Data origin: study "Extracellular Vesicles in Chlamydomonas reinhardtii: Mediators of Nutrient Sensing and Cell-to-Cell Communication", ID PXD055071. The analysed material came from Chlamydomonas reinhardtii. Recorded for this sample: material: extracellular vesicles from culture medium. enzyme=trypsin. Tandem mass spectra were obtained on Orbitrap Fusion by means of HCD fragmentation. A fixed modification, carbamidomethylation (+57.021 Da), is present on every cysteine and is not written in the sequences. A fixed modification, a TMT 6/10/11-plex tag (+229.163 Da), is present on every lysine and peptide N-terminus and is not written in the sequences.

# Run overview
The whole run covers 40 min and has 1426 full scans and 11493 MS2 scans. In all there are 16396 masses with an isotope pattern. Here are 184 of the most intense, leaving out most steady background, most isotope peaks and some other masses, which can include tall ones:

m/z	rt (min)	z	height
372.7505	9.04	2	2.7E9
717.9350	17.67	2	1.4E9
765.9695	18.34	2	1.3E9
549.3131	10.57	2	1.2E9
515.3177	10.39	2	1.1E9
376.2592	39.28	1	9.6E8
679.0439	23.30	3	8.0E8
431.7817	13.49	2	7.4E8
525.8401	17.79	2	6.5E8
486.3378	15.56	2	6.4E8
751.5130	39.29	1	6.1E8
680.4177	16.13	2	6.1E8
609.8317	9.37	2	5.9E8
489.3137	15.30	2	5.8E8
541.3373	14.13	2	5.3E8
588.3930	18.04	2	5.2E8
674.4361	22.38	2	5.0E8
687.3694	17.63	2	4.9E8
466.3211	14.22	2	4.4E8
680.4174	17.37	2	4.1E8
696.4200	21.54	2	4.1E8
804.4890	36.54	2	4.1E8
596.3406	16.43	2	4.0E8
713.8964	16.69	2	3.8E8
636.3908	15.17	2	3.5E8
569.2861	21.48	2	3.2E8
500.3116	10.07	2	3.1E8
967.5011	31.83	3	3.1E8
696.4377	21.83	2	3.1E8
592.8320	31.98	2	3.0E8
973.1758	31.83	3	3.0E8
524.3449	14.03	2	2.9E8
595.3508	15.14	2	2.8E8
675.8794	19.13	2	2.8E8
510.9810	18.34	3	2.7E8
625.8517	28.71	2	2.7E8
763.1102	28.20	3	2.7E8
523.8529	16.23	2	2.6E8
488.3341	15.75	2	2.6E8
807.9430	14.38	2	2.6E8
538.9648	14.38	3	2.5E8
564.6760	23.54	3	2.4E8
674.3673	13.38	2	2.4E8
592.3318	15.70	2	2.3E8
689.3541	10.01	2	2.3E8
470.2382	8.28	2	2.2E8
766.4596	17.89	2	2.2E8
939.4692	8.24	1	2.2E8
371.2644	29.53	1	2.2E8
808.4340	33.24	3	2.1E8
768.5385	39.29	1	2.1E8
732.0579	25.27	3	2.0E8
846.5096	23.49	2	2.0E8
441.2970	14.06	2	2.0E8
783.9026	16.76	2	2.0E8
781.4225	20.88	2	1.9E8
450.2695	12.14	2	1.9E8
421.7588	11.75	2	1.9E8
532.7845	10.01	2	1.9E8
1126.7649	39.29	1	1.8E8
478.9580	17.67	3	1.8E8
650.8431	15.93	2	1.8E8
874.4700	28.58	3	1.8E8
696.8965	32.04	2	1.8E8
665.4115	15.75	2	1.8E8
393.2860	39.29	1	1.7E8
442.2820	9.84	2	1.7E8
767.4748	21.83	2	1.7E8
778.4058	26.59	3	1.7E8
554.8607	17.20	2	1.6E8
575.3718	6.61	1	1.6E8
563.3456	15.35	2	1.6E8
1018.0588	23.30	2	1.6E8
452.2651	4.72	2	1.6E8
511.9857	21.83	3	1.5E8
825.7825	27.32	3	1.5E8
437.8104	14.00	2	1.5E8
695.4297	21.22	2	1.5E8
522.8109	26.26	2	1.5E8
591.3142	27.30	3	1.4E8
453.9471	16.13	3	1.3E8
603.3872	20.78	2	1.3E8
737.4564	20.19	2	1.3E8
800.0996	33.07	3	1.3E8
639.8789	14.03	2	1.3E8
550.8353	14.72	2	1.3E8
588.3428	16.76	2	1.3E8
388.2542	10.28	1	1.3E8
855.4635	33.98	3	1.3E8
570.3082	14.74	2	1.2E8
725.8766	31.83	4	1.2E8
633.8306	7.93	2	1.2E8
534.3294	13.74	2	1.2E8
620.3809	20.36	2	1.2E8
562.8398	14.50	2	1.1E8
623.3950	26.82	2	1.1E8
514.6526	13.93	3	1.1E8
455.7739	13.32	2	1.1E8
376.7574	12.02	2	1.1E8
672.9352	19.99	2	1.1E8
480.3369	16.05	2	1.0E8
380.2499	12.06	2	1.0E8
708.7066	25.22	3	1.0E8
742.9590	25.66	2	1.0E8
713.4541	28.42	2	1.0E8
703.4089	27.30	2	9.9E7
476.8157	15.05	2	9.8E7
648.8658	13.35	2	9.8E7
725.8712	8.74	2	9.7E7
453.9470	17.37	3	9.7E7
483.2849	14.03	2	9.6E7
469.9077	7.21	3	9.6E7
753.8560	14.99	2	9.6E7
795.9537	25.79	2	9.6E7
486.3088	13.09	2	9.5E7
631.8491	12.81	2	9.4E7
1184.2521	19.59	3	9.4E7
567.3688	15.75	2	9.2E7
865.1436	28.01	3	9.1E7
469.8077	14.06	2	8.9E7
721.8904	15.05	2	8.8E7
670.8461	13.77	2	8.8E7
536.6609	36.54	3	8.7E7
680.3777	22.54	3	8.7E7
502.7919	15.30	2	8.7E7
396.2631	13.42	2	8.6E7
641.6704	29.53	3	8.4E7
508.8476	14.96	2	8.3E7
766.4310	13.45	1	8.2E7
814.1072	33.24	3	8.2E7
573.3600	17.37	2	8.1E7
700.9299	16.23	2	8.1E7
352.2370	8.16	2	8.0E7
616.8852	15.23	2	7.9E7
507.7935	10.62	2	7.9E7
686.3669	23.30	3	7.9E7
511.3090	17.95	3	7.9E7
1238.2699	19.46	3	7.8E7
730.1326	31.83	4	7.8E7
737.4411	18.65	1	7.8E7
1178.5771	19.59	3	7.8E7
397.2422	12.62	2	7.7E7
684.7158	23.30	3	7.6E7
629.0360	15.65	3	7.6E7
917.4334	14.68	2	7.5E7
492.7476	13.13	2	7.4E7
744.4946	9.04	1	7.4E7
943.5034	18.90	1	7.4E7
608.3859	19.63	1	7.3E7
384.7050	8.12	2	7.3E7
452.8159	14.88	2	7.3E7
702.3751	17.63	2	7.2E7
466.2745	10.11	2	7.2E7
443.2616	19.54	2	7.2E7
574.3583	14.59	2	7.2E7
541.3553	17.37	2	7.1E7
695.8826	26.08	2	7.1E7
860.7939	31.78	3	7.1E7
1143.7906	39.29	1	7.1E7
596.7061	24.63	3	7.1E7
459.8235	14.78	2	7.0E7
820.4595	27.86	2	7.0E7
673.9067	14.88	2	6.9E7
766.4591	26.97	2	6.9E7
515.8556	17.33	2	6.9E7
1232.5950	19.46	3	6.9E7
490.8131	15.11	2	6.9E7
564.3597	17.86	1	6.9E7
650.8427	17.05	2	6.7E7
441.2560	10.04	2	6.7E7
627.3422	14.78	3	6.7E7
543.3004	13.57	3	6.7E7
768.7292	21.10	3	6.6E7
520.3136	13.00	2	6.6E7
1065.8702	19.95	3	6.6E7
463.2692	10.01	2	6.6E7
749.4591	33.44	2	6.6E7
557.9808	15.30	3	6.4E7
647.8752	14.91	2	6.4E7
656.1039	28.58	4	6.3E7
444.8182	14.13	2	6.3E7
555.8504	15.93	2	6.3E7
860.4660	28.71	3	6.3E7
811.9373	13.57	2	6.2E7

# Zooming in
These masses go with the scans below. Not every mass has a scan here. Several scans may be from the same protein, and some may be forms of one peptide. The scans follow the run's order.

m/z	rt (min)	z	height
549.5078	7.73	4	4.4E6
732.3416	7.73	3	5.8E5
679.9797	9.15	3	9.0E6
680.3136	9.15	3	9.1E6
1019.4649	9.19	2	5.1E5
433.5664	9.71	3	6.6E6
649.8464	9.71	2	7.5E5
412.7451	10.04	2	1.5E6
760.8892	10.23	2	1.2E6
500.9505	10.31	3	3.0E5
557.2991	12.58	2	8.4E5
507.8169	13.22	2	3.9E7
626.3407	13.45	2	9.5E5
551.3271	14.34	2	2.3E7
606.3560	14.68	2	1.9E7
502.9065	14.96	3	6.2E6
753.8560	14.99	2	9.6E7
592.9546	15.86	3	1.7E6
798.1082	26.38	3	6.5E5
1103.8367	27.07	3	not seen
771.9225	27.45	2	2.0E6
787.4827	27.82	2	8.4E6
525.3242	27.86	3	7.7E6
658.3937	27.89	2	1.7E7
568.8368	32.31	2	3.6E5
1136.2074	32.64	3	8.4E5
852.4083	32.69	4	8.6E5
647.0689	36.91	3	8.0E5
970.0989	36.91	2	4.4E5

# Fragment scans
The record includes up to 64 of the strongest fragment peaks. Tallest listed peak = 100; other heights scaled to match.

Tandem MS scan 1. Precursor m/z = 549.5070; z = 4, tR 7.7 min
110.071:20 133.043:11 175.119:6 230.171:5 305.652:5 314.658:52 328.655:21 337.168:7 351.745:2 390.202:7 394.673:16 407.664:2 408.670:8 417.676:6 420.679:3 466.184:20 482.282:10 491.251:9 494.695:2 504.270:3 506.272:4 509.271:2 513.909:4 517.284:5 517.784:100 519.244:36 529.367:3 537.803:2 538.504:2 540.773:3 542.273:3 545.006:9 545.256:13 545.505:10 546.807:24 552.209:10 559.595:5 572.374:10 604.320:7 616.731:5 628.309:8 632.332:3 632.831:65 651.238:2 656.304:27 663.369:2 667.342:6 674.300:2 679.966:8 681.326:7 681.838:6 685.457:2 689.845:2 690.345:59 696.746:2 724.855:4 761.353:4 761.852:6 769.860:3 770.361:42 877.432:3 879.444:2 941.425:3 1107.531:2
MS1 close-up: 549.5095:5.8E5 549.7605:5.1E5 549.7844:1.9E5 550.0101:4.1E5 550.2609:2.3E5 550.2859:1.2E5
ID: CEHCN(deam)GDECTIGKR (confidence 99%)
Source protein: Kazal-like domain-containing protein (CHLRE_14g632450v5, A0A2K3CYT0)
Fragment assignments:
imm H 110.071
imm C(cam) 133.043
y1 175.119
cleaved tag 230.171
b3++ 328.655
y4++ 351.745
b1 390.202
b4++ 408.670
b5++ 466.184
y6++ 482.282
a2 491.251
b6++ 494.695
y11+++ 513.909
b2 519.244
y7-H2O++ 537.803
p-H2O++++ 545.006
p-NH3++++ 545.256
p-NH3++++ isotope 545.505
y7++ 546.807
b7++ 552.209
y12+++ 559.595
y3-NH3 572.374
y8++ 604.320
b8++ 616.731
a3 628.309
y9++ 632.831
b3 656.304
b13+++ 674.300
y4-NH3 685.457
y10++ 690.345
b9++ 696.746
y11-H2O++ 761.353
y11-NH3++ 761.852
y11++ 770.361

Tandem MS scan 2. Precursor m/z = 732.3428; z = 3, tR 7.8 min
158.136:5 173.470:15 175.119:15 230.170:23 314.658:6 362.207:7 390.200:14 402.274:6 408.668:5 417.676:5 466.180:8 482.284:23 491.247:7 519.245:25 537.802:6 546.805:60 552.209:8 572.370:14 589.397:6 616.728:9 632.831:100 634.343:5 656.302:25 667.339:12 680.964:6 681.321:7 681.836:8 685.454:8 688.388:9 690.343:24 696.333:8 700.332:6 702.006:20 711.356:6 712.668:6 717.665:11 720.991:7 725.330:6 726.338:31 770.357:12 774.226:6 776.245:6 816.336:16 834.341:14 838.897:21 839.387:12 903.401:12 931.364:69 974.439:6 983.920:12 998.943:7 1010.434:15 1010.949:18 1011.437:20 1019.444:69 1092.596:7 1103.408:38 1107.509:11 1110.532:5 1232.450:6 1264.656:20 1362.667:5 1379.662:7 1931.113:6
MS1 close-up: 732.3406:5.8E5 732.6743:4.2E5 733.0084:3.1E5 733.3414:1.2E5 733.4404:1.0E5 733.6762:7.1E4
Same neutral mass as scan 1, at another charge and at about the same time. Shared peaks include scan 1's b7++, b8++, y1, y6++, y7++, y9++, y10++ and y11++.
ID: CEHCN(deam)GDECTIGKR (confidence 99%)
Source protein: Kazal-like domain-containing protein (CHLRE_14g632450v5, A0A2K3CYT0)
Fragment assignments:
y1 175.119
cleaved tag 230.170
a1 362.207
b1 390.200
y5++ 402.274
b4++ 408.668
b5++ 466.180
y6++ 482.284
a2 491.247
b2 519.245
y7-H2O++ 537.802
y7++ 546.805
b7++ 552.209
y3-NH3 572.370
y3 589.397
b8++ 616.728
y9++ 632.831
b3 656.302
y10-NH3++ 681.836
y4-NH3 685.454
y10++ 690.343
p-H2O+++ 726.338
y11++ 770.357
b4 816.336
y12++ 838.897
y13++ 903.401
b5 931.364
b13++ 1010.949
y7 1092.596
b7 1103.408
b8 1232.450
y9 1264.656
y10-NH3 1362.667
y10 1379.662

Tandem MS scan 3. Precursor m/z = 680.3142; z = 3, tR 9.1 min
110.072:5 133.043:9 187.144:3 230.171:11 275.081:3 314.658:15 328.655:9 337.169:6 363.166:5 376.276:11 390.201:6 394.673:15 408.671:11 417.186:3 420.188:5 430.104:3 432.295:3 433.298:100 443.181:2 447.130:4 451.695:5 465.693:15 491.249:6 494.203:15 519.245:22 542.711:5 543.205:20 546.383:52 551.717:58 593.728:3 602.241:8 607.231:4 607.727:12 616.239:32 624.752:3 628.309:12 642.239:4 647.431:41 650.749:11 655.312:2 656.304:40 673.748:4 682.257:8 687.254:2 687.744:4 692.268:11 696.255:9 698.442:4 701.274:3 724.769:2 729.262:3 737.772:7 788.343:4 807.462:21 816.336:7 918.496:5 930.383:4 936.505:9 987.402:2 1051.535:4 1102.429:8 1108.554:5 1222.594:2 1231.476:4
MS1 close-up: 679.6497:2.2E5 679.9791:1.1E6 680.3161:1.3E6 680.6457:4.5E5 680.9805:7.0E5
ID: CEHCNGDECTIGK via the M+1 peak (confidence 99%)
Source protein: Kazal-like domain-containing protein (CHLRE_14g632450v5, A0A2K3CYT0)
Fragment assignments:
imm H 110.072
imm C(cam) 133.043
cleaved tag 230.171
int. CN 275.081
b3++ 328.655
y1 376.276
b1 390.201
b4++ 408.671
y2 433.298
int. CNGD 447.130
b5++ 465.693
a2 491.249
b6++ 494.203
b2 519.245
b7-H2O++ 542.711
b7-NH3++ 543.205
y3 546.383
b7++ 551.717
b8-H2O++ 607.231
b8-NH3++ 607.727
b8++ 616.239
a3 628.309
y4 647.431
b3 656.304
b9-H2O++ 687.254
b9-NH3++ 687.744
b9++ 696.255
b10-H2O++ 737.772
a4 788.343
y5 807.462
b4 816.336
y6-H2O 918.496
b5 930.383
y6 936.505
b6 987.402
y7 1051.535
b7 1102.429
y8 1108.554
y9 1222.594
b8 1231.476

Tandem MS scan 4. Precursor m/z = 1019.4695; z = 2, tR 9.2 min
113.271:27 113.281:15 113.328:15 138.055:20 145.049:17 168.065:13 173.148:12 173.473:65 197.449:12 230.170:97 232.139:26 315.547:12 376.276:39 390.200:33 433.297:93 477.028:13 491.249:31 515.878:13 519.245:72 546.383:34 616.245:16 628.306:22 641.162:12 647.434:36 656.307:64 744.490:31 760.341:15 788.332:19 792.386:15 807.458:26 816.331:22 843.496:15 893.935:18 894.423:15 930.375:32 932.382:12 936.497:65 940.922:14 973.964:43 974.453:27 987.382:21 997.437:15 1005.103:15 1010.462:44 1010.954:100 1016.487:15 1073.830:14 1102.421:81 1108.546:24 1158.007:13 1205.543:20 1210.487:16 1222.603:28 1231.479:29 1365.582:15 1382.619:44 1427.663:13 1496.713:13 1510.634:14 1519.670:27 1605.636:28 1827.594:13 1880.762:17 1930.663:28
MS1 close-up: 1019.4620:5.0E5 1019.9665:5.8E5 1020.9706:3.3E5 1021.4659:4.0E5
Against scan 1, the neutral mass is about 157.07 Da lighter. Recurring here: that scan's b1, b2 and b3.
ID: CEHCNGDECTIGK (confidence 99%)
Source protein: Kazal-like domain-containing protein (CHLRE_14g632450v5, A0A2K3CYT0)
Fragment assignments:
cleaved tag 230.170
y1 376.276
b1 390.200
y2 433.297
a2 491.249
b2 519.245
y3 546.383
b8++ 616.245
a3 628.306
y4 647.434
b3 656.307
y11++ 760.341
a4 788.332
y5 807.458
b4 816.331
b5 930.375
y6 936.497
b6 987.382
p-H2O++ 1010.462
p-NH3++ 1010.954
b7 1102.421
y8 1108.546
y9-NH3 1205.543
y9 1222.603
b8 1231.479
y10-NH3 1365.582
y10 1382.619
y11 1519.670
b11 1605.636

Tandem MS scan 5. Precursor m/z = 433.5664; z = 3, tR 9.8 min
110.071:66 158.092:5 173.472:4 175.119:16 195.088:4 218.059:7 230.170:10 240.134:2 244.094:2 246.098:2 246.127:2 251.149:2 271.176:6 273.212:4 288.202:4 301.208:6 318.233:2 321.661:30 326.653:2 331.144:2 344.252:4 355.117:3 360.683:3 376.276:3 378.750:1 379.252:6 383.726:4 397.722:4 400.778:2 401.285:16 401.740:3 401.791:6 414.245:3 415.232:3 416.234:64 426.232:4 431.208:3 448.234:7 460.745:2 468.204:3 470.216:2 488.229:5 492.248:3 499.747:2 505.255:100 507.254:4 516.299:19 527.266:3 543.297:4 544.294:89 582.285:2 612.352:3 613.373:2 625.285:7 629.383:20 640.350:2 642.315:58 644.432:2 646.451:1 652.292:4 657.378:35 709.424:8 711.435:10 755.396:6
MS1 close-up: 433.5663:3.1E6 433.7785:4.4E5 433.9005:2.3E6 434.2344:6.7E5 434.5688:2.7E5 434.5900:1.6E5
ID: ADQLHGCLR (confidence 99%)
Source protein: phosphoglycerate mutase (2,3-diphosphoglycerate-independent) (CHLRE_06g272050v5, A8HVU5)
Fragment assignments:
imm H 110.071
y1-NH3 158.092
y1 175.119
int. HG 195.088
int. GC 218.059
cleaved tag 230.170
int. DQ 244.094
int. LH 251.149
y2-NH3 271.176
a1 273.212
y2 288.202
b1 301.208
y5++ 321.661
int. GCL 331.144
int. HGC 355.117
b5++ 397.722
b2 416.234
b6++ 426.232
y3-NH3 431.208
y3 448.234
int. LHGC 468.204
y4-NH3 488.229
y8++ 499.747
y4 505.255
a3 516.299
b3-NH3 527.266
b3 544.294
y5-NH3 625.285
a4 629.383
b4-NH3 640.350
y5 642.315
b4 657.378
y6 755.396

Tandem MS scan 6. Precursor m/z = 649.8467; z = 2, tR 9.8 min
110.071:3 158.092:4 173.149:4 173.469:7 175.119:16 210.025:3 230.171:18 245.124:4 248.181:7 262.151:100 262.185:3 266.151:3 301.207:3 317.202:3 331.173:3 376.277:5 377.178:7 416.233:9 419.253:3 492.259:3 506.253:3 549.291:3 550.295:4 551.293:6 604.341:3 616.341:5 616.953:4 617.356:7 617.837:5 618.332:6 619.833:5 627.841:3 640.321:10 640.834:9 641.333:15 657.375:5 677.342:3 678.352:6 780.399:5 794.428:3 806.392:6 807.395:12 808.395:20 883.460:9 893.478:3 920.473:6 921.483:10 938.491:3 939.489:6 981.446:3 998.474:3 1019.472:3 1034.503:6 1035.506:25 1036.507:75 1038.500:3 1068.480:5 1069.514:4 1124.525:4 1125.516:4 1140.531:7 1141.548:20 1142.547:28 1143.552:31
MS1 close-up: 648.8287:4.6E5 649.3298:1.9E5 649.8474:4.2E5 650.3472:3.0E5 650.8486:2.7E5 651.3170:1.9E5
Same neutral mass as scan 5, at another charge and at about the same time. Recurring here: that scan's b1, b2, b4 and y1.
ID: ADQLHGCLR (confidence 90%)
Source protein: phosphoglycerate mutase (2,3-diphosphoglycerate-independent) (CHLRE_06g272050v5, A8HVU5)
Fragment assignments:
imm H 110.071
y1-NH3 158.092
y1 175.119
cleaved tag 230.171
b1 301.207
b2 416.233
b7++ 506.253
p-H2O++ 640.834
p-NH3++ 641.333
b4 657.375
b5 794.428
y7 883.460
y8-NH3 981.446
y8 998.474

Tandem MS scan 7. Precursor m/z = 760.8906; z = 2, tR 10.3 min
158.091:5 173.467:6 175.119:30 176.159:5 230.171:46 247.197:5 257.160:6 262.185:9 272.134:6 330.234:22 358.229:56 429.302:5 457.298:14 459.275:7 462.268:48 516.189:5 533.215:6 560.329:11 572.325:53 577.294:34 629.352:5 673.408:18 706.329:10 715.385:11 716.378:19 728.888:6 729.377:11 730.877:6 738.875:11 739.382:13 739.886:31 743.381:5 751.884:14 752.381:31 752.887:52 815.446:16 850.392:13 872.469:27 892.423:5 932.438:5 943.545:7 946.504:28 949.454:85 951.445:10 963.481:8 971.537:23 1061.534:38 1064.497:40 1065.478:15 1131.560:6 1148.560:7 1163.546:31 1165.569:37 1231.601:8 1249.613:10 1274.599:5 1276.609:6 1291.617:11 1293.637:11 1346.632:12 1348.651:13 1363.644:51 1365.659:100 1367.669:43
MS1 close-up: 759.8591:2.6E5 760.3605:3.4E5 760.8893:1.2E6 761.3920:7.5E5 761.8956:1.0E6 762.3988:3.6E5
ID: QVDGSVGVCTNR (confidence 99%)
Source protein: Kazal-like domain-containing protein (CHLRE_14g632450v5, A0A2K3CYT0)
Fragment assignments:
y1-NH3 158.091
y1 175.119
cleaved tag 230.171
y2-NH3 272.134
a1 330.234
b1 358.229
a2 429.302
b2 457.298
y4-NH3 533.215
b3 572.325
b4 629.352
y6 706.329
b5 716.378
p-H2O++ 751.884
p-NH3++ 752.381
p-NH3++ isotope 752.887
b6 815.446
b7 872.469
y8 892.423
a8 943.545
y9 949.454
b8 971.537
b9 1131.560
y11 1163.546

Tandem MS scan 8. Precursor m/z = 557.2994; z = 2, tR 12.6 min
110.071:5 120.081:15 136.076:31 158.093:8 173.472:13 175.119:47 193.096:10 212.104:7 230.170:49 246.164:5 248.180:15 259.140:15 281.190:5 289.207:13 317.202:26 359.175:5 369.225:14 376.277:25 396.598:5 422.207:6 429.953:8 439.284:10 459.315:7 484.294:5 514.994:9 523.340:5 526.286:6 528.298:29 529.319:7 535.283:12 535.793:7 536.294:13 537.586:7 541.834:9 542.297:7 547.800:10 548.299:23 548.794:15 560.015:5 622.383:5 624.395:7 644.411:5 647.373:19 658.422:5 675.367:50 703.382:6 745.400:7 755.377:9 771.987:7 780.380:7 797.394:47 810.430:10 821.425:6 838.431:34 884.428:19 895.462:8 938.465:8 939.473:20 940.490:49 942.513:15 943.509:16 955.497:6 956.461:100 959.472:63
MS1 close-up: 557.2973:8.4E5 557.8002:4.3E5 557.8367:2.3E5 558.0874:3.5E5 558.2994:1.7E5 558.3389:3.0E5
ID: SPNFYTR (confidence 90%)
Source protein: Pyruvate dehydrogenase E1 component subunit alpha (CHLRE_07g337650v5, A0A2K3DKC3)
Fragment assignments:
imm F 120.081
imm Y 136.076
y1-NH3 158.093
y1 175.119
cleaved tag 230.170
y2-NH3 259.140
a1 289.207
b1 317.202
y3-NH3 422.207
b3 528.298
a4 647.373
b4 675.367
y6 797.394
a5 810.430
b5 838.431
b6 939.473

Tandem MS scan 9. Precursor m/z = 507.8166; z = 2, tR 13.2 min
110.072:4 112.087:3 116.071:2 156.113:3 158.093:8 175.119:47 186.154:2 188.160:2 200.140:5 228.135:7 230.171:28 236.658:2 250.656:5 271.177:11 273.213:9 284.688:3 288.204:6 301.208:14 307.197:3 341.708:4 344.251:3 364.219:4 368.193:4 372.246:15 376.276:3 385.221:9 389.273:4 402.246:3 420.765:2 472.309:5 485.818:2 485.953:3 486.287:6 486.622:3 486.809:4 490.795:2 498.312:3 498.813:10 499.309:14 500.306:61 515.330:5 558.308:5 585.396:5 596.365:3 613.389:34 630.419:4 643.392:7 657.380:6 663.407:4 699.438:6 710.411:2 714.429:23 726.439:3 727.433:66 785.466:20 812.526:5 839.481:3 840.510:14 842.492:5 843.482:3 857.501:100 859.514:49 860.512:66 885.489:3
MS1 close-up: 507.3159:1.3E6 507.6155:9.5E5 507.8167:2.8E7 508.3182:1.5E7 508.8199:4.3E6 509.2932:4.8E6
ID: AAQLNIR (confidence 95%)
Source protein: Uncharacterized protein (CHLRE_06g289550v5, A8J2G4)
Fragment assignments:
imm R-NH3 112.087
y1-NH3 158.093
y1 175.119
int. LN-CO 200.140
int. LN 228.135
cleaved tag 230.171
y2-NH3 271.177
a1 273.213
y2 288.204
b1 301.208
a2 344.251
b2 372.246
y3-NH3 385.221
y3 402.246
a3 472.309
p-H2O++ 498.813
p-NH3++ 499.309
b3 500.306
y4 515.330
a4 585.396
b4-NH3 596.365
b4 613.389
y5 643.392
a5 699.438
b5-NH3 710.411
y6 714.429
b5 727.433
a6 812.526
b6 840.510

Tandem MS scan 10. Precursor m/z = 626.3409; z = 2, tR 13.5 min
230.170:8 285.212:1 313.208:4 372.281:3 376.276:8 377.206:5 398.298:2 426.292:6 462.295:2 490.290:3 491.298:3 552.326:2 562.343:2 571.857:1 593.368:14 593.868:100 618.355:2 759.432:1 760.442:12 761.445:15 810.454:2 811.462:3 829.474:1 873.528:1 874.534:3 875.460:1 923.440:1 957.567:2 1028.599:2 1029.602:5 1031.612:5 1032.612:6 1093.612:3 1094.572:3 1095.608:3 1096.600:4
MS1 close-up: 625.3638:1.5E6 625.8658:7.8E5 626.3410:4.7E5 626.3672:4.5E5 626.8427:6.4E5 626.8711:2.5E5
ID: VGPCTAVYR (confidence 60%); or something unlisted (confidence 40%)
Source protein: Kazal-like domain-containing protein (CHLRE_14g632450v5, A0A2K3CYT0), if the peptide is right
Fragment assignments:
cleaved tag 230.170
y8 923.440

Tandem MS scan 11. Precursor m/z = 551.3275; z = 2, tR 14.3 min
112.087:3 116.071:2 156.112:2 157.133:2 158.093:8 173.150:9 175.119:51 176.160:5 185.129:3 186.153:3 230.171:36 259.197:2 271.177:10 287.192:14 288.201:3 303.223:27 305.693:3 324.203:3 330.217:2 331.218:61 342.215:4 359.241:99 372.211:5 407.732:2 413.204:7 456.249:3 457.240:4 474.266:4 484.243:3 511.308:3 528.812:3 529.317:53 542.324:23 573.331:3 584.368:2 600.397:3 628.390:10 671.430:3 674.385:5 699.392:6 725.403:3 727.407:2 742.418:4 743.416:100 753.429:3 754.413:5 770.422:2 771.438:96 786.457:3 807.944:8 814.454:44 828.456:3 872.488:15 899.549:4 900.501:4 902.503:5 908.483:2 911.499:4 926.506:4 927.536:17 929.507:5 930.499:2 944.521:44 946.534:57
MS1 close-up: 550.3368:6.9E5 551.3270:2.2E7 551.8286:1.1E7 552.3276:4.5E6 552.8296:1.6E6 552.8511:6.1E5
ID: TPTVDALR (confidence 99%)
Source protein: phosphoglycerate mutase (2,3-diphosphoglycerate-independent) (CHLRE_06g272050v5, A8HVU5)
Fragment assignments:
imm R-NH3 112.087
int. AL-CO 157.133
y1-NH3 158.093
y1 175.119
int. AL 185.129
cleaved tag 230.171
y2-NH3 271.177
y2 288.201
a1 303.223
b1 331.218
y3-NH3 342.215
y3 359.241
int. PTVD 413.204
y4-NH3 457.240
y4 474.266
int. PTVDA 484.243
b3-H2O 511.308
b3 529.317
p-H2O++ 542.324
y5 573.331
a4 600.397
b4 628.390
y6 674.385
b5-H2O 725.403
b5 743.416
y7-H2O 753.429
y7-NH3 754.413
y7 771.438
a6 786.457
b6 814.454
b7 927.536

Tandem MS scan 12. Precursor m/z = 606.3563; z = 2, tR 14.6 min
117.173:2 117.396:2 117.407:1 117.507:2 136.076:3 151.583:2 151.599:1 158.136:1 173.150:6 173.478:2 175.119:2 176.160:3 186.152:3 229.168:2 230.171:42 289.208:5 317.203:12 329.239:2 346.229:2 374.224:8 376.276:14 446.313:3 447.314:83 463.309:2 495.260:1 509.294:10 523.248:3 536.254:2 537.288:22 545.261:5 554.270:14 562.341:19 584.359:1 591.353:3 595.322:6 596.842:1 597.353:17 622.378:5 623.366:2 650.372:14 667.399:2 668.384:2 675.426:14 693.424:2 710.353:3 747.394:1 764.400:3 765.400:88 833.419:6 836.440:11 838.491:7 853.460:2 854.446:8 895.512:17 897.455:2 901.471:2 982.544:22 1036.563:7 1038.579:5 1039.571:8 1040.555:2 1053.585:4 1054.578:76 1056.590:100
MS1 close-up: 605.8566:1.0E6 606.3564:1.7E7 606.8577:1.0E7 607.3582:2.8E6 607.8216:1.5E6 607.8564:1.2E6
ID: SGYLDAK (confidence 99%)
Source protein: phosphoglycerate mutase (2,3-diphosphoglycerate-independent) (CHLRE_06g272050v5, A8HVU5)
Fragment assignments:
imm Y 136.076
cleaved tag 230.171
a1 289.208
b1 317.203
a2 346.229
b2 374.224
y1 376.276
y2 447.314
a3 509.294
b3 537.288
y3 562.341
p-H2O++ 597.353
a4 622.378
b4 650.372
y4 675.426
b5-H2O 747.394
b5 765.400
b6 836.440
y5 838.491
y6 895.512

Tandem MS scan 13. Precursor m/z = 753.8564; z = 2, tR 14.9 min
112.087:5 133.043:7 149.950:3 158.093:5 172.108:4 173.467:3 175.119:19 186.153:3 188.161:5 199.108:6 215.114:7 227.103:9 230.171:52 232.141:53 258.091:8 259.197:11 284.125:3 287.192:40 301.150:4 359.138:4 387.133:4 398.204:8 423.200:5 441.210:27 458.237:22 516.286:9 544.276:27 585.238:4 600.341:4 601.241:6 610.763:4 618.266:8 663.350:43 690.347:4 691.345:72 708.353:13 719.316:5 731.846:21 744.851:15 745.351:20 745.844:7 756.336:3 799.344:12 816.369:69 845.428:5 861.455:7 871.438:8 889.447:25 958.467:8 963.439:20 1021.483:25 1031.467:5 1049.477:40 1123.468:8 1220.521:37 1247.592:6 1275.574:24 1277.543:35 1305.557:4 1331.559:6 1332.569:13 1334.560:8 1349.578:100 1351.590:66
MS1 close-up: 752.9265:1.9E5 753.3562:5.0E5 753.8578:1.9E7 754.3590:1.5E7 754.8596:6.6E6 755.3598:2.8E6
ID: GPCFPTCPEGR (confidence 99%)
Source protein: Kazal-like domain-containing protein (CHLRE_14g632450v5, A0A2K3CYT0)
Fragment assignments:
imm R-NH3 112.087
imm C(cam) 133.043
y1-NH3 158.093
y1 175.119
int. PT 199.108
y2-NH3 215.114
int. PE 227.103
cleaved tag 230.171
y2 232.141
int. PC 258.091
a1 259.197
int. PEG 284.125
b1 287.192
int. PTC 359.138
int. CPE 387.133
y4-NH3 441.210
y4 458.237
a3 516.286
b3 544.276
int. PTCPE 585.238
y5-NH3 601.241
y10++ 610.763
y5 618.266
a4 663.350
b4 691.345
y6 719.316
p-H2O++ 744.851
p-H2O++ isotope 745.351
y7-NH3 799.344
y7 816.369
a6 861.455
b6-H2O 871.438
b6 889.447
y8 963.439
a7 1021.483
b7-H2O 1031.467
b7 1049.477
y9 1123.468
y10 1220.521
b9 1275.574

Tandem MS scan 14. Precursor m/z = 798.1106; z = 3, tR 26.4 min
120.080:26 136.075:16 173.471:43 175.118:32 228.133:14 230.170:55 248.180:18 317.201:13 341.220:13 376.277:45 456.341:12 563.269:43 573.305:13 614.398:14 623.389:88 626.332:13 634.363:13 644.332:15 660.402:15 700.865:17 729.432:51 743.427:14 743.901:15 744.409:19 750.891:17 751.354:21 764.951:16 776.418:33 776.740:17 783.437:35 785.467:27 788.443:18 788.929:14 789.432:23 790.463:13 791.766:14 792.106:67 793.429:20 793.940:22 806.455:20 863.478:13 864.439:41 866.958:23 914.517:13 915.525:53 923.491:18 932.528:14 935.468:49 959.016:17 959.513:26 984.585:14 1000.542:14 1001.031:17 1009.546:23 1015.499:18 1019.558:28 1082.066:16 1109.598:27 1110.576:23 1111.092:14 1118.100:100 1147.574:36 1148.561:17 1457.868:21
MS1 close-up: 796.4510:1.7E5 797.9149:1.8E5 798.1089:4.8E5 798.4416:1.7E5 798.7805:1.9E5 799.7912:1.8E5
ID: SMDTSLAPDKVELATISR (confidence 99%)
Source protein: Proteasome subunit alpha type (CHLRE_10g418100v5, A8ID63)
Fragment assignments:
y1 175.118
cleaved tag 230.170
b1 317.201
b3 563.269
y9++ 623.389
y6 660.402
y11++ 729.432
b10-H2O++ 743.901
b5 751.354
y12++ 764.951
y7 789.432
p-H2O+++ 792.106
b11-H2O++ 793.429
b11-NH3++ 793.940
b6 864.439
b12++ 866.958
b13-H2O++ 914.517
y15++ 915.525
b13++ 923.491
b7 935.468
b14++ 959.016
b14++ isotope 959.513
b15-H2O++ 1000.542
b15-NH3++ 1001.031
b15++ 1009.546
b17++ 1109.598
y11 1457.868

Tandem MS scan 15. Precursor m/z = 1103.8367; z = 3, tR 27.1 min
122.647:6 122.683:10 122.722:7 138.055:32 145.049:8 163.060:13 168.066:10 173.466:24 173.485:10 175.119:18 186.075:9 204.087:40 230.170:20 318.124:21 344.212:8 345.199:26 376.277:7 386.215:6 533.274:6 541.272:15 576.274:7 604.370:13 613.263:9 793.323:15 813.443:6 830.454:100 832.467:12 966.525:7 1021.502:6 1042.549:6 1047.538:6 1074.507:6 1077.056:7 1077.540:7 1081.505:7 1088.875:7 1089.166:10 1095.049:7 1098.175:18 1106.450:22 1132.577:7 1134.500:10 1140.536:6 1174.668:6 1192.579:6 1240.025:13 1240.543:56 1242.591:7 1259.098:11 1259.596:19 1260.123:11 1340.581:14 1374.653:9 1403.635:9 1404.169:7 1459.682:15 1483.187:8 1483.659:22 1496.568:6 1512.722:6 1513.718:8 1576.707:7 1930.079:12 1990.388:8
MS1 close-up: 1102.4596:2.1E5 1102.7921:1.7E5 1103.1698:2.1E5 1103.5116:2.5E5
ID: N(deam)CAGCPTDYAPVCATGWRPDPVTFPNR (confidence 85%); or something unlisted (confidence 15%)
Source protein: Kazal-like domain-containing protein (CHLRE_14g632450v5, A0A2K3CYT0)
Fragment assignments:
y1 175.119
cleaved tag 230.170
b1 345.199
y3 386.215
y4 533.274
b3 576.274
b5 793.323
y7 830.454
y9 1042.549
p-NH3+++ 1098.175
b8 1106.450
b18++ 1134.500
b20++ 1240.543
y22++ 1259.098
y22++ isotope 1259.596
y26++ 1483.187

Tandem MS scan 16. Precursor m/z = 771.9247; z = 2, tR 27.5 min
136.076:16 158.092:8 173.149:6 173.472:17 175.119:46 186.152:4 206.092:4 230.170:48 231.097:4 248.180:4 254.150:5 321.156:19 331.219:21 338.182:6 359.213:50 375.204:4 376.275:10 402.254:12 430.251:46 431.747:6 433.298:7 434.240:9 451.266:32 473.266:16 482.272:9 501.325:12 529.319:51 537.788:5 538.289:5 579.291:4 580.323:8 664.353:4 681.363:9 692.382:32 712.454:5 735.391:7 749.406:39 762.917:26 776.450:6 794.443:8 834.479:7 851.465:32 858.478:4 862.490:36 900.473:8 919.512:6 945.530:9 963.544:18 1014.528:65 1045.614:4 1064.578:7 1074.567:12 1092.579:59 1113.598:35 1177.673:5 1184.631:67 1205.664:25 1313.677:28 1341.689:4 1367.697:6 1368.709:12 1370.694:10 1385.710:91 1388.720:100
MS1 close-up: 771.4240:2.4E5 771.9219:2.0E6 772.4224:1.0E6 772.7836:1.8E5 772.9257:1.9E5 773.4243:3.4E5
ID: EAVYGLTELYR (confidence 99%)
Source protein: Probable N-acetyl-gamma-glutamyl-phosphate reductase, chloroplastic (CHLRE_03g146187v5, A8J2X6)
Fragment assignments:
imm Y 136.076
y1-NH3 158.092
y1 175.119
cleaved tag 230.170
int. TE 231.097
y2-NH3 321.156
a1 331.219
y2 338.182
b1 359.213
a2 402.254
b2 430.251
y3-NH3 434.240
y3 451.266
a3 501.325
b3 529.319
y5 681.363
b4 692.382
b5 749.406
p-H2O++ 762.917
y6 794.443
y7 851.465
b6 862.490
b7-H2O 945.530
b7 963.544
y8 1014.528
a8 1064.578
b8-H2O 1074.567
b8 1092.579
y9 1113.598
a9 1177.673
y10 1184.631
b9 1205.664

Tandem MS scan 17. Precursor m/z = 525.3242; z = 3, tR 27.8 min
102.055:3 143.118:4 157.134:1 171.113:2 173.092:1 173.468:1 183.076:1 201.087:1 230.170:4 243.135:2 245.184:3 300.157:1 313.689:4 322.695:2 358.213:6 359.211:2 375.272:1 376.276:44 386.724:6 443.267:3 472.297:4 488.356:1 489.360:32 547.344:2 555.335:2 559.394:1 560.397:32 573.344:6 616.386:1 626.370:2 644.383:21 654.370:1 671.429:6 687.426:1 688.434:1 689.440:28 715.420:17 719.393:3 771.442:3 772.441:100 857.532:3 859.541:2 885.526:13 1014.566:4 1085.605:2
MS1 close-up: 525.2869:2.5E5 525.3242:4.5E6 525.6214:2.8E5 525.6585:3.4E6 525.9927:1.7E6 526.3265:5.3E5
ID: EITAAGIEALK (confidence 99%)
Source protein: phosphoglycerate mutase (2,3-diphosphoglycerate-independent) (CHLRE_06g272050v5, A8HVU5)
Fragment assignments:
imm E 102.055
int. GI-CO 143.118
int. GI 171.113
int. TA 173.092
int. EA-H2O 183.076
int. EA 201.087
cleaved tag 230.170
int. IE 243.135
y2++ 245.184
int. GIE 300.157
b1 359.211
y1 376.276
b2 472.297
y2 489.360
b3-H2O 555.335
y3 560.397
b3 573.344
a4 616.386
b4-H2O 626.370
b4 644.383
y4-H2O 671.429
a5 687.426
y4 689.440
b5 715.420
b6 772.441
a7 857.532
y6 859.541
b7 885.526
b8 1014.566
b9 1085.605

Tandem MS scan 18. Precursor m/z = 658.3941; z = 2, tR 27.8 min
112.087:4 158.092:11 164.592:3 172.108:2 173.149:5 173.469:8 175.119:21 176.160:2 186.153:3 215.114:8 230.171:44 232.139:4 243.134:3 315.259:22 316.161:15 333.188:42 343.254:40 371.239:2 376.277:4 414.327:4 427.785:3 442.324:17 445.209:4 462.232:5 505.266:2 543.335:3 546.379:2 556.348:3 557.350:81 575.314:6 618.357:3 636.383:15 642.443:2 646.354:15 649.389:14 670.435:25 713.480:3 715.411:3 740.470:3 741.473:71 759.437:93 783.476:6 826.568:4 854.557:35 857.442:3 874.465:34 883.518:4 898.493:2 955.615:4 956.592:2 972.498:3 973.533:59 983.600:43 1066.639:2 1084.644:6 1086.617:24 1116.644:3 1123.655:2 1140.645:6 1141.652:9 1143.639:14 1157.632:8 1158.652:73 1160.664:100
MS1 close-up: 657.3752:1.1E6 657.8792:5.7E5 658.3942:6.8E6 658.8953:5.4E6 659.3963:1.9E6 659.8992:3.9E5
ID: LVDLALETGR (confidence 99%)
Source protein: phosphoglycerate mutase (2,3-diphosphoglycerate-independent) (CHLRE_06g272050v5, A8HVU5)
Fragment assignments:
imm R-NH3 112.087
y1-NH3 158.092
y1 175.119
y2-NH3 215.114
cleaved tag 230.171
y2 232.139
int. LE 243.134
a1 315.259
y3-NH3 316.161
y3 333.188
b1 343.254
a2 414.327
b2 442.324
y4-NH3 445.209
y4 462.232
b3 557.350
y5 575.314
a4 642.443
y6 646.354
p-H2O++ 649.389
b4 670.435
a5 713.480
b5 741.473
y7 759.437
b6 854.557
y8-NH3 857.442
y8 874.465
y9 973.533
b7 983.600
b8-H2O 1066.639
b8 1084.644
b9-H2O 1123.655

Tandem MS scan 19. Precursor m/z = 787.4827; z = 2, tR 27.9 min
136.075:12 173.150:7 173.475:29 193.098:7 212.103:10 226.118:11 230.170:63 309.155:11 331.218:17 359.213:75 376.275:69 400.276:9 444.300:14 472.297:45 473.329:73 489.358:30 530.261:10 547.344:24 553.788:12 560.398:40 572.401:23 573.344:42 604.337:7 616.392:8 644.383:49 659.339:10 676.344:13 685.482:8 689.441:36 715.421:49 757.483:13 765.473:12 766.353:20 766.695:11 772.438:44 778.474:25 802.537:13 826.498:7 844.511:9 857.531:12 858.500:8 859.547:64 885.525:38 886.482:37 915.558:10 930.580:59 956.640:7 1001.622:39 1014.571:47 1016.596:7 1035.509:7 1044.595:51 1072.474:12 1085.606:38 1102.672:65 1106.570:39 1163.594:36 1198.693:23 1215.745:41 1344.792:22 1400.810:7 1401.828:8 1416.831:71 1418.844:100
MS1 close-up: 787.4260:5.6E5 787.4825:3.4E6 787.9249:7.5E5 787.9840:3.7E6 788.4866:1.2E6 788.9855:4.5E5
Same neutral mass as scan 17, at another charge and at about the same time. Shared peaks include that scan's b7, b8, b9, y1, y2, y3, y4 and y6.
ID: EITAAGIEALK (confidence 99%)
Source protein: phosphoglycerate mutase (2,3-diphosphoglycerate-independent) (CHLRE_06g272050v5, A8HVU5)
Fragment assignments:
cleaved tag 230.170
a1 331.218
b1 359.213
y1 376.275
a2 444.300
b2 472.297
y2 489.358
y3 560.398
b3 573.344
a4 616.392
b4 644.383
y4 689.441
b5 715.421
b6 772.438
p-H2O++ 778.474
y5 802.537
a7 857.531
y6 859.547
b7 885.525
y7 930.580
y8 1001.622
b8 1014.571
b9 1085.606
y9 1102.672
b10 1198.693
y10 1215.745

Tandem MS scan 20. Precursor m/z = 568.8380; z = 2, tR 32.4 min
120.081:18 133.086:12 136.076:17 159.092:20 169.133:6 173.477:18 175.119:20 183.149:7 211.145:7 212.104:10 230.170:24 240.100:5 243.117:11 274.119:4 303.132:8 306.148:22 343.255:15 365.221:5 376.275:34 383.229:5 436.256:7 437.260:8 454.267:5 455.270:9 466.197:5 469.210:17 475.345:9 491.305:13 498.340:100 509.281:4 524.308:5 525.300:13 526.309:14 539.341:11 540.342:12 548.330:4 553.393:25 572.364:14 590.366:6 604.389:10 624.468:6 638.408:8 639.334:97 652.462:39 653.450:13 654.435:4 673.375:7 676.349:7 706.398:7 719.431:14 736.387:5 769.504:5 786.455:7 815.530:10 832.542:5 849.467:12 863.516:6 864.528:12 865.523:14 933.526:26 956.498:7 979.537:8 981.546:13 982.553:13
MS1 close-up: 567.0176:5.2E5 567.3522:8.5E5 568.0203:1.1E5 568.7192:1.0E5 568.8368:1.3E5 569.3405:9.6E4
ID: FFDPLLR (confidence 85%); or something unlisted (confidence 15%)
Source protein: Cilia- and flagella-associated protein 251 (CFAP251, A8IRK7)
Fragment assignments:
imm F 120.081
y1 175.119
cleaved tag 230.170
y4 498.340
b2 524.308
b3 639.334
b4 736.387
b5 849.467

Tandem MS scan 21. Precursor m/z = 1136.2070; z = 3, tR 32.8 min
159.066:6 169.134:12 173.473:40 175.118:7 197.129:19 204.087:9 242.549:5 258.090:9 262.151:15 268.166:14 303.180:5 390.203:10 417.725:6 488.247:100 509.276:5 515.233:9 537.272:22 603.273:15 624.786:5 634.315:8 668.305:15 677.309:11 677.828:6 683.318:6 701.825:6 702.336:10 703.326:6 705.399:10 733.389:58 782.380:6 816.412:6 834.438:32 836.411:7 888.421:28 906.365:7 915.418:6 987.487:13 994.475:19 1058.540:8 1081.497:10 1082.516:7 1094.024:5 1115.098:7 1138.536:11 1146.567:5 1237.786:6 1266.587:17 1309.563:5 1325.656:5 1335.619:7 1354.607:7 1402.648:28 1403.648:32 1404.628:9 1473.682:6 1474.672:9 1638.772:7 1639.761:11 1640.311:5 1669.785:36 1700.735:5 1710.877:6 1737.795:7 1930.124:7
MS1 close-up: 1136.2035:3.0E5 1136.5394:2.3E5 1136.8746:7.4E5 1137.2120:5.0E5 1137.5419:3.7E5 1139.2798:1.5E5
ID: CFPVTCSGQSLDGVPVAPCSAVWVDPESR (confidence 99%)
Source protein: Kazal-like domain-containing protein (CHLRE_14g632450v5, A0A2K3CYT0)
Fragment assignments:
int. PV-CO 169.134
y1 175.118
int. PV 197.129
int. PC 258.090
y2 262.151
int. PVA 268.166
b1 390.203
y4 488.247
a2 509.276
b2 537.272
y5 603.273
b3 634.315
y12++ 701.825
y6 702.336
a4 705.399
b4 733.389
b5-H2O 816.412
b5 834.438
y7 888.421
y8 987.487
b6 994.475
y9 1058.540
b7 1081.497
b8 1138.536
b9 1266.587
b10-H2O 1335.619
y12 1402.648
y12 isotope 1403.648
y13 1473.682
b13 1638.772
y15 1669.785
b14 1737.795

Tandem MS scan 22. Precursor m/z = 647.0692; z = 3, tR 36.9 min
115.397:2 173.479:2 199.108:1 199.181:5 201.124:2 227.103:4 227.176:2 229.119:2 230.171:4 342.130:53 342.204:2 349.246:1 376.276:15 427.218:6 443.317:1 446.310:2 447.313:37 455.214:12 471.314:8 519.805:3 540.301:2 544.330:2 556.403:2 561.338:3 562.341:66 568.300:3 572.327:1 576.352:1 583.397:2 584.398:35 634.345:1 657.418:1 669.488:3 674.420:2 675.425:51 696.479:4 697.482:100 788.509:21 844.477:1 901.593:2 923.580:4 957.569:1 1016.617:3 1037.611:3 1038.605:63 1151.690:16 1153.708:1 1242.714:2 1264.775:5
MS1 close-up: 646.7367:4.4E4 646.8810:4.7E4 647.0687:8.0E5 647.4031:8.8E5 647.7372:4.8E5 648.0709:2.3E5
ID: AGLILPEDILIDAK (confidence 99%)
Source protein: Probable N-acetyl-gamma-glutamyl-phosphate reductase, chloroplastic (CHLRE_03g146187v5, A8J2X6)
Fragment assignments:
int. PE-CO 199.108
int. LI-CO 199.181
int. DI-CO 201.124
int. PE 227.103
int. LI 227.176
int. DI 229.119
cleaved tag 230.171
int. PED 342.130
int. DIL 342.204
y1 376.276
a3 443.317
y2 447.313
int. LPED 455.214
b3 471.314
y3-H2O 544.330
a4 556.403
y3 562.341
int. PEDIL 568.300
b4 584.398
y4-H2O 657.418
a5 669.488
y4 675.425
b5 697.482
y5 788.509
y6 901.593
b7 923.580
y7 1016.617
b8 1038.605
b9 1151.690
y9 1242.714
b10 1264.775

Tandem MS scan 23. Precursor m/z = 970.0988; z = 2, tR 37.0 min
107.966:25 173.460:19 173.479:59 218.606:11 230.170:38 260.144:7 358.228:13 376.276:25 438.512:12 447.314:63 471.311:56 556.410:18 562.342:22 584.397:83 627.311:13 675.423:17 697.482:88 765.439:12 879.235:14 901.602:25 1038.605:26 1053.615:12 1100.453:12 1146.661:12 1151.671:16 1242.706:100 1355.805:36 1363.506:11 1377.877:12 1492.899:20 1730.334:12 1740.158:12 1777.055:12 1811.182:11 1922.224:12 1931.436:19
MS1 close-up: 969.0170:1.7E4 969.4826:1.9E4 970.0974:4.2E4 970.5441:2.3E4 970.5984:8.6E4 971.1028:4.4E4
Same neutral mass as scan 22, at another charge and at about the same time. Shared peaks include scan 22's b8, b9, y1, y2, y3, y4, y6 and y9.
ID: AGLILPEDILIDAK (confidence 99%)
Source protein: Probable N-acetyl-gamma-glutamyl-phosphate reductase, chloroplastic (CHLRE_03g146187v5, A8J2X6)
Fragment assignments:
cleaved tag 230.170
b2 358.228
y1 376.276
y2 447.314
b3 471.311
y3 562.342
b4 584.397
y4 675.423
b5 697.482
y6 901.602
b8 1038.605
b9 1151.671
y9 1242.706
y10 1355.805
b11 1377.877
b12 1492.899

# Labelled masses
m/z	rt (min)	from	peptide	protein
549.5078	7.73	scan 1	CEHCN(deam)GDECTIGKR	Kazal-like domain-containing protein (A0A2K3CYT0)
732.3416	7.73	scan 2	CEHCN(deam)GDECTIGKR	Kazal-like domain-containing protein (A0A2K3CYT0)
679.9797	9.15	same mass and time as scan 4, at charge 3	CEHCNGDECTIGK	Kazal-like domain-containing protein (A0A2K3CYT0)
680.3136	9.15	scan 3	CEHCNGDECTIGK via the M+1 peak	Kazal-like domain-containing protein (A0A2K3CYT0)
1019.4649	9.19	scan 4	CEHCNGDECTIGK	Kazal-like domain-containing protein (A0A2K3CYT0)
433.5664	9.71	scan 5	ADQLHGCLR	phosphoglycerate mutase (2,3-diphosphoglycerate-independent) (A8HVU5)
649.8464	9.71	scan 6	ADQLHGCLR	phosphoglycerate mutase (2,3-diphosphoglycerate-independent) (A8HVU5)
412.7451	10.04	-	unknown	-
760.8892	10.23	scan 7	QVDGSVGVCTNR	Kazal-like domain-containing protein (A0A2K3CYT0)
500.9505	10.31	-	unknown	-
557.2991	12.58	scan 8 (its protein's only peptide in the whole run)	SPNFYTR	Pyruvate dehydrogenase E1 component subunit alpha (A0A2K3DKC3) (rests on one peptide)
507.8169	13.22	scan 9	AAQLNIR	Uncharacterized protein (A8J2G4)
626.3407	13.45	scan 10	VGPCTAVYR (uncertain)	Kazal-like domain-containing protein (A0A2K3CYT0), if the peptide is right
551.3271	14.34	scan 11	TPTVDALR	phosphoglycerate mutase (2,3-diphosphoglycerate-independent) (A8HVU5)
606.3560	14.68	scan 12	SGYLDAK	phosphoglycerate mutase (2,3-diphosphoglycerate-independent) (A8HVU5)
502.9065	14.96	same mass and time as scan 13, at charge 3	GPCFPTCPEGR	Kazal-like domain-containing protein (A0A2K3CYT0)
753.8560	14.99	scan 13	GPCFPTCPEGR	Kazal-like domain-containing protein (A0A2K3CYT0)
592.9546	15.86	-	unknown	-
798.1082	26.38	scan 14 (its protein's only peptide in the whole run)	SMDTSLAPDKVELATISR	Proteasome subunit alpha type (A8ID63) (rests on one peptide)
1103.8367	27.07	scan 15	N(deam)CAGCPTDYAPVCATGWRPDPVTFPNR	Kazal-like domain-containing protein (A0A2K3CYT0)
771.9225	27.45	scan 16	EAVYGLTELYR	Probable N-acetyl-gamma-glutamyl-phosphate reductase, chloroplastic (A8J2X6)
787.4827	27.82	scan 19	EITAAGIEALK	phosphoglycerate mutase (2,3-diphosphoglycerate-independent) (A8HVU5)
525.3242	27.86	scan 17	EITAAGIEALK	phosphoglycerate mutase (2,3-diphosphoglycerate-independent) (A8HVU5)
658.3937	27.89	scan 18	LVDLALETGR	phosphoglycerate mutase (2,3-diphosphoglycerate-independent) (A8HVU5)
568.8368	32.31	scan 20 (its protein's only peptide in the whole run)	FFDPLLR	CFAP251 (rests on one peptide)
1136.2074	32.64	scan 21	CFPVTCSGQSLDGVPVAPCSAVWVDPESR	Kazal-like domain-containing protein (A0A2K3CYT0)
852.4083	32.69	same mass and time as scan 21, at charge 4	CFPVTCSGQSLDGVPVAPCSAVWVDPESR	Kazal-like domain-containing protein (A0A2K3CYT0)
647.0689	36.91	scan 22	AGLILPEDILIDAK	Probable N-acetyl-gamma-glutamyl-phosphate reductase, chloroplastic (A8J2X6)
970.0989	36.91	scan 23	AGLILPEDILIDAK	Probable N-acetyl-gamma-glutamyl-phosphate reductase, chloroplastic (A8J2X6)

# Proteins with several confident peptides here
- Scans 1, 2, 3, 4, 7, 13, 15 and 21: 6 peptides of Kazal-like domain-containing protein (CHLRE_14g632450v5, A0A2K3CYT0). These scans cover residues 97-108, 205-215, 514-542, 929-955 and 971-984 of its 1054 residues. Scan 10 may belong here too.
- Scans 5, 6, 11, 12, 17, 18 and 19: 5 peptides of phosphoglycerate mutase (2,3-diphosphoglycerate-independent) (CHLRE_06g272050v5, A8HVU5). These scans cover residues 114-121, 167-176, 210-218, 445-451 and 475-485 of its 626 residues.
- Scans 16, 22 and 23: 2 peptides of Probable N-acetyl-gamma-glutamyl-phosphate reductase, chloroplastic (CHLRE_03g146187v5, A8J2X6). These scans cover residues 163-173 and 202-215 of its 383 residues.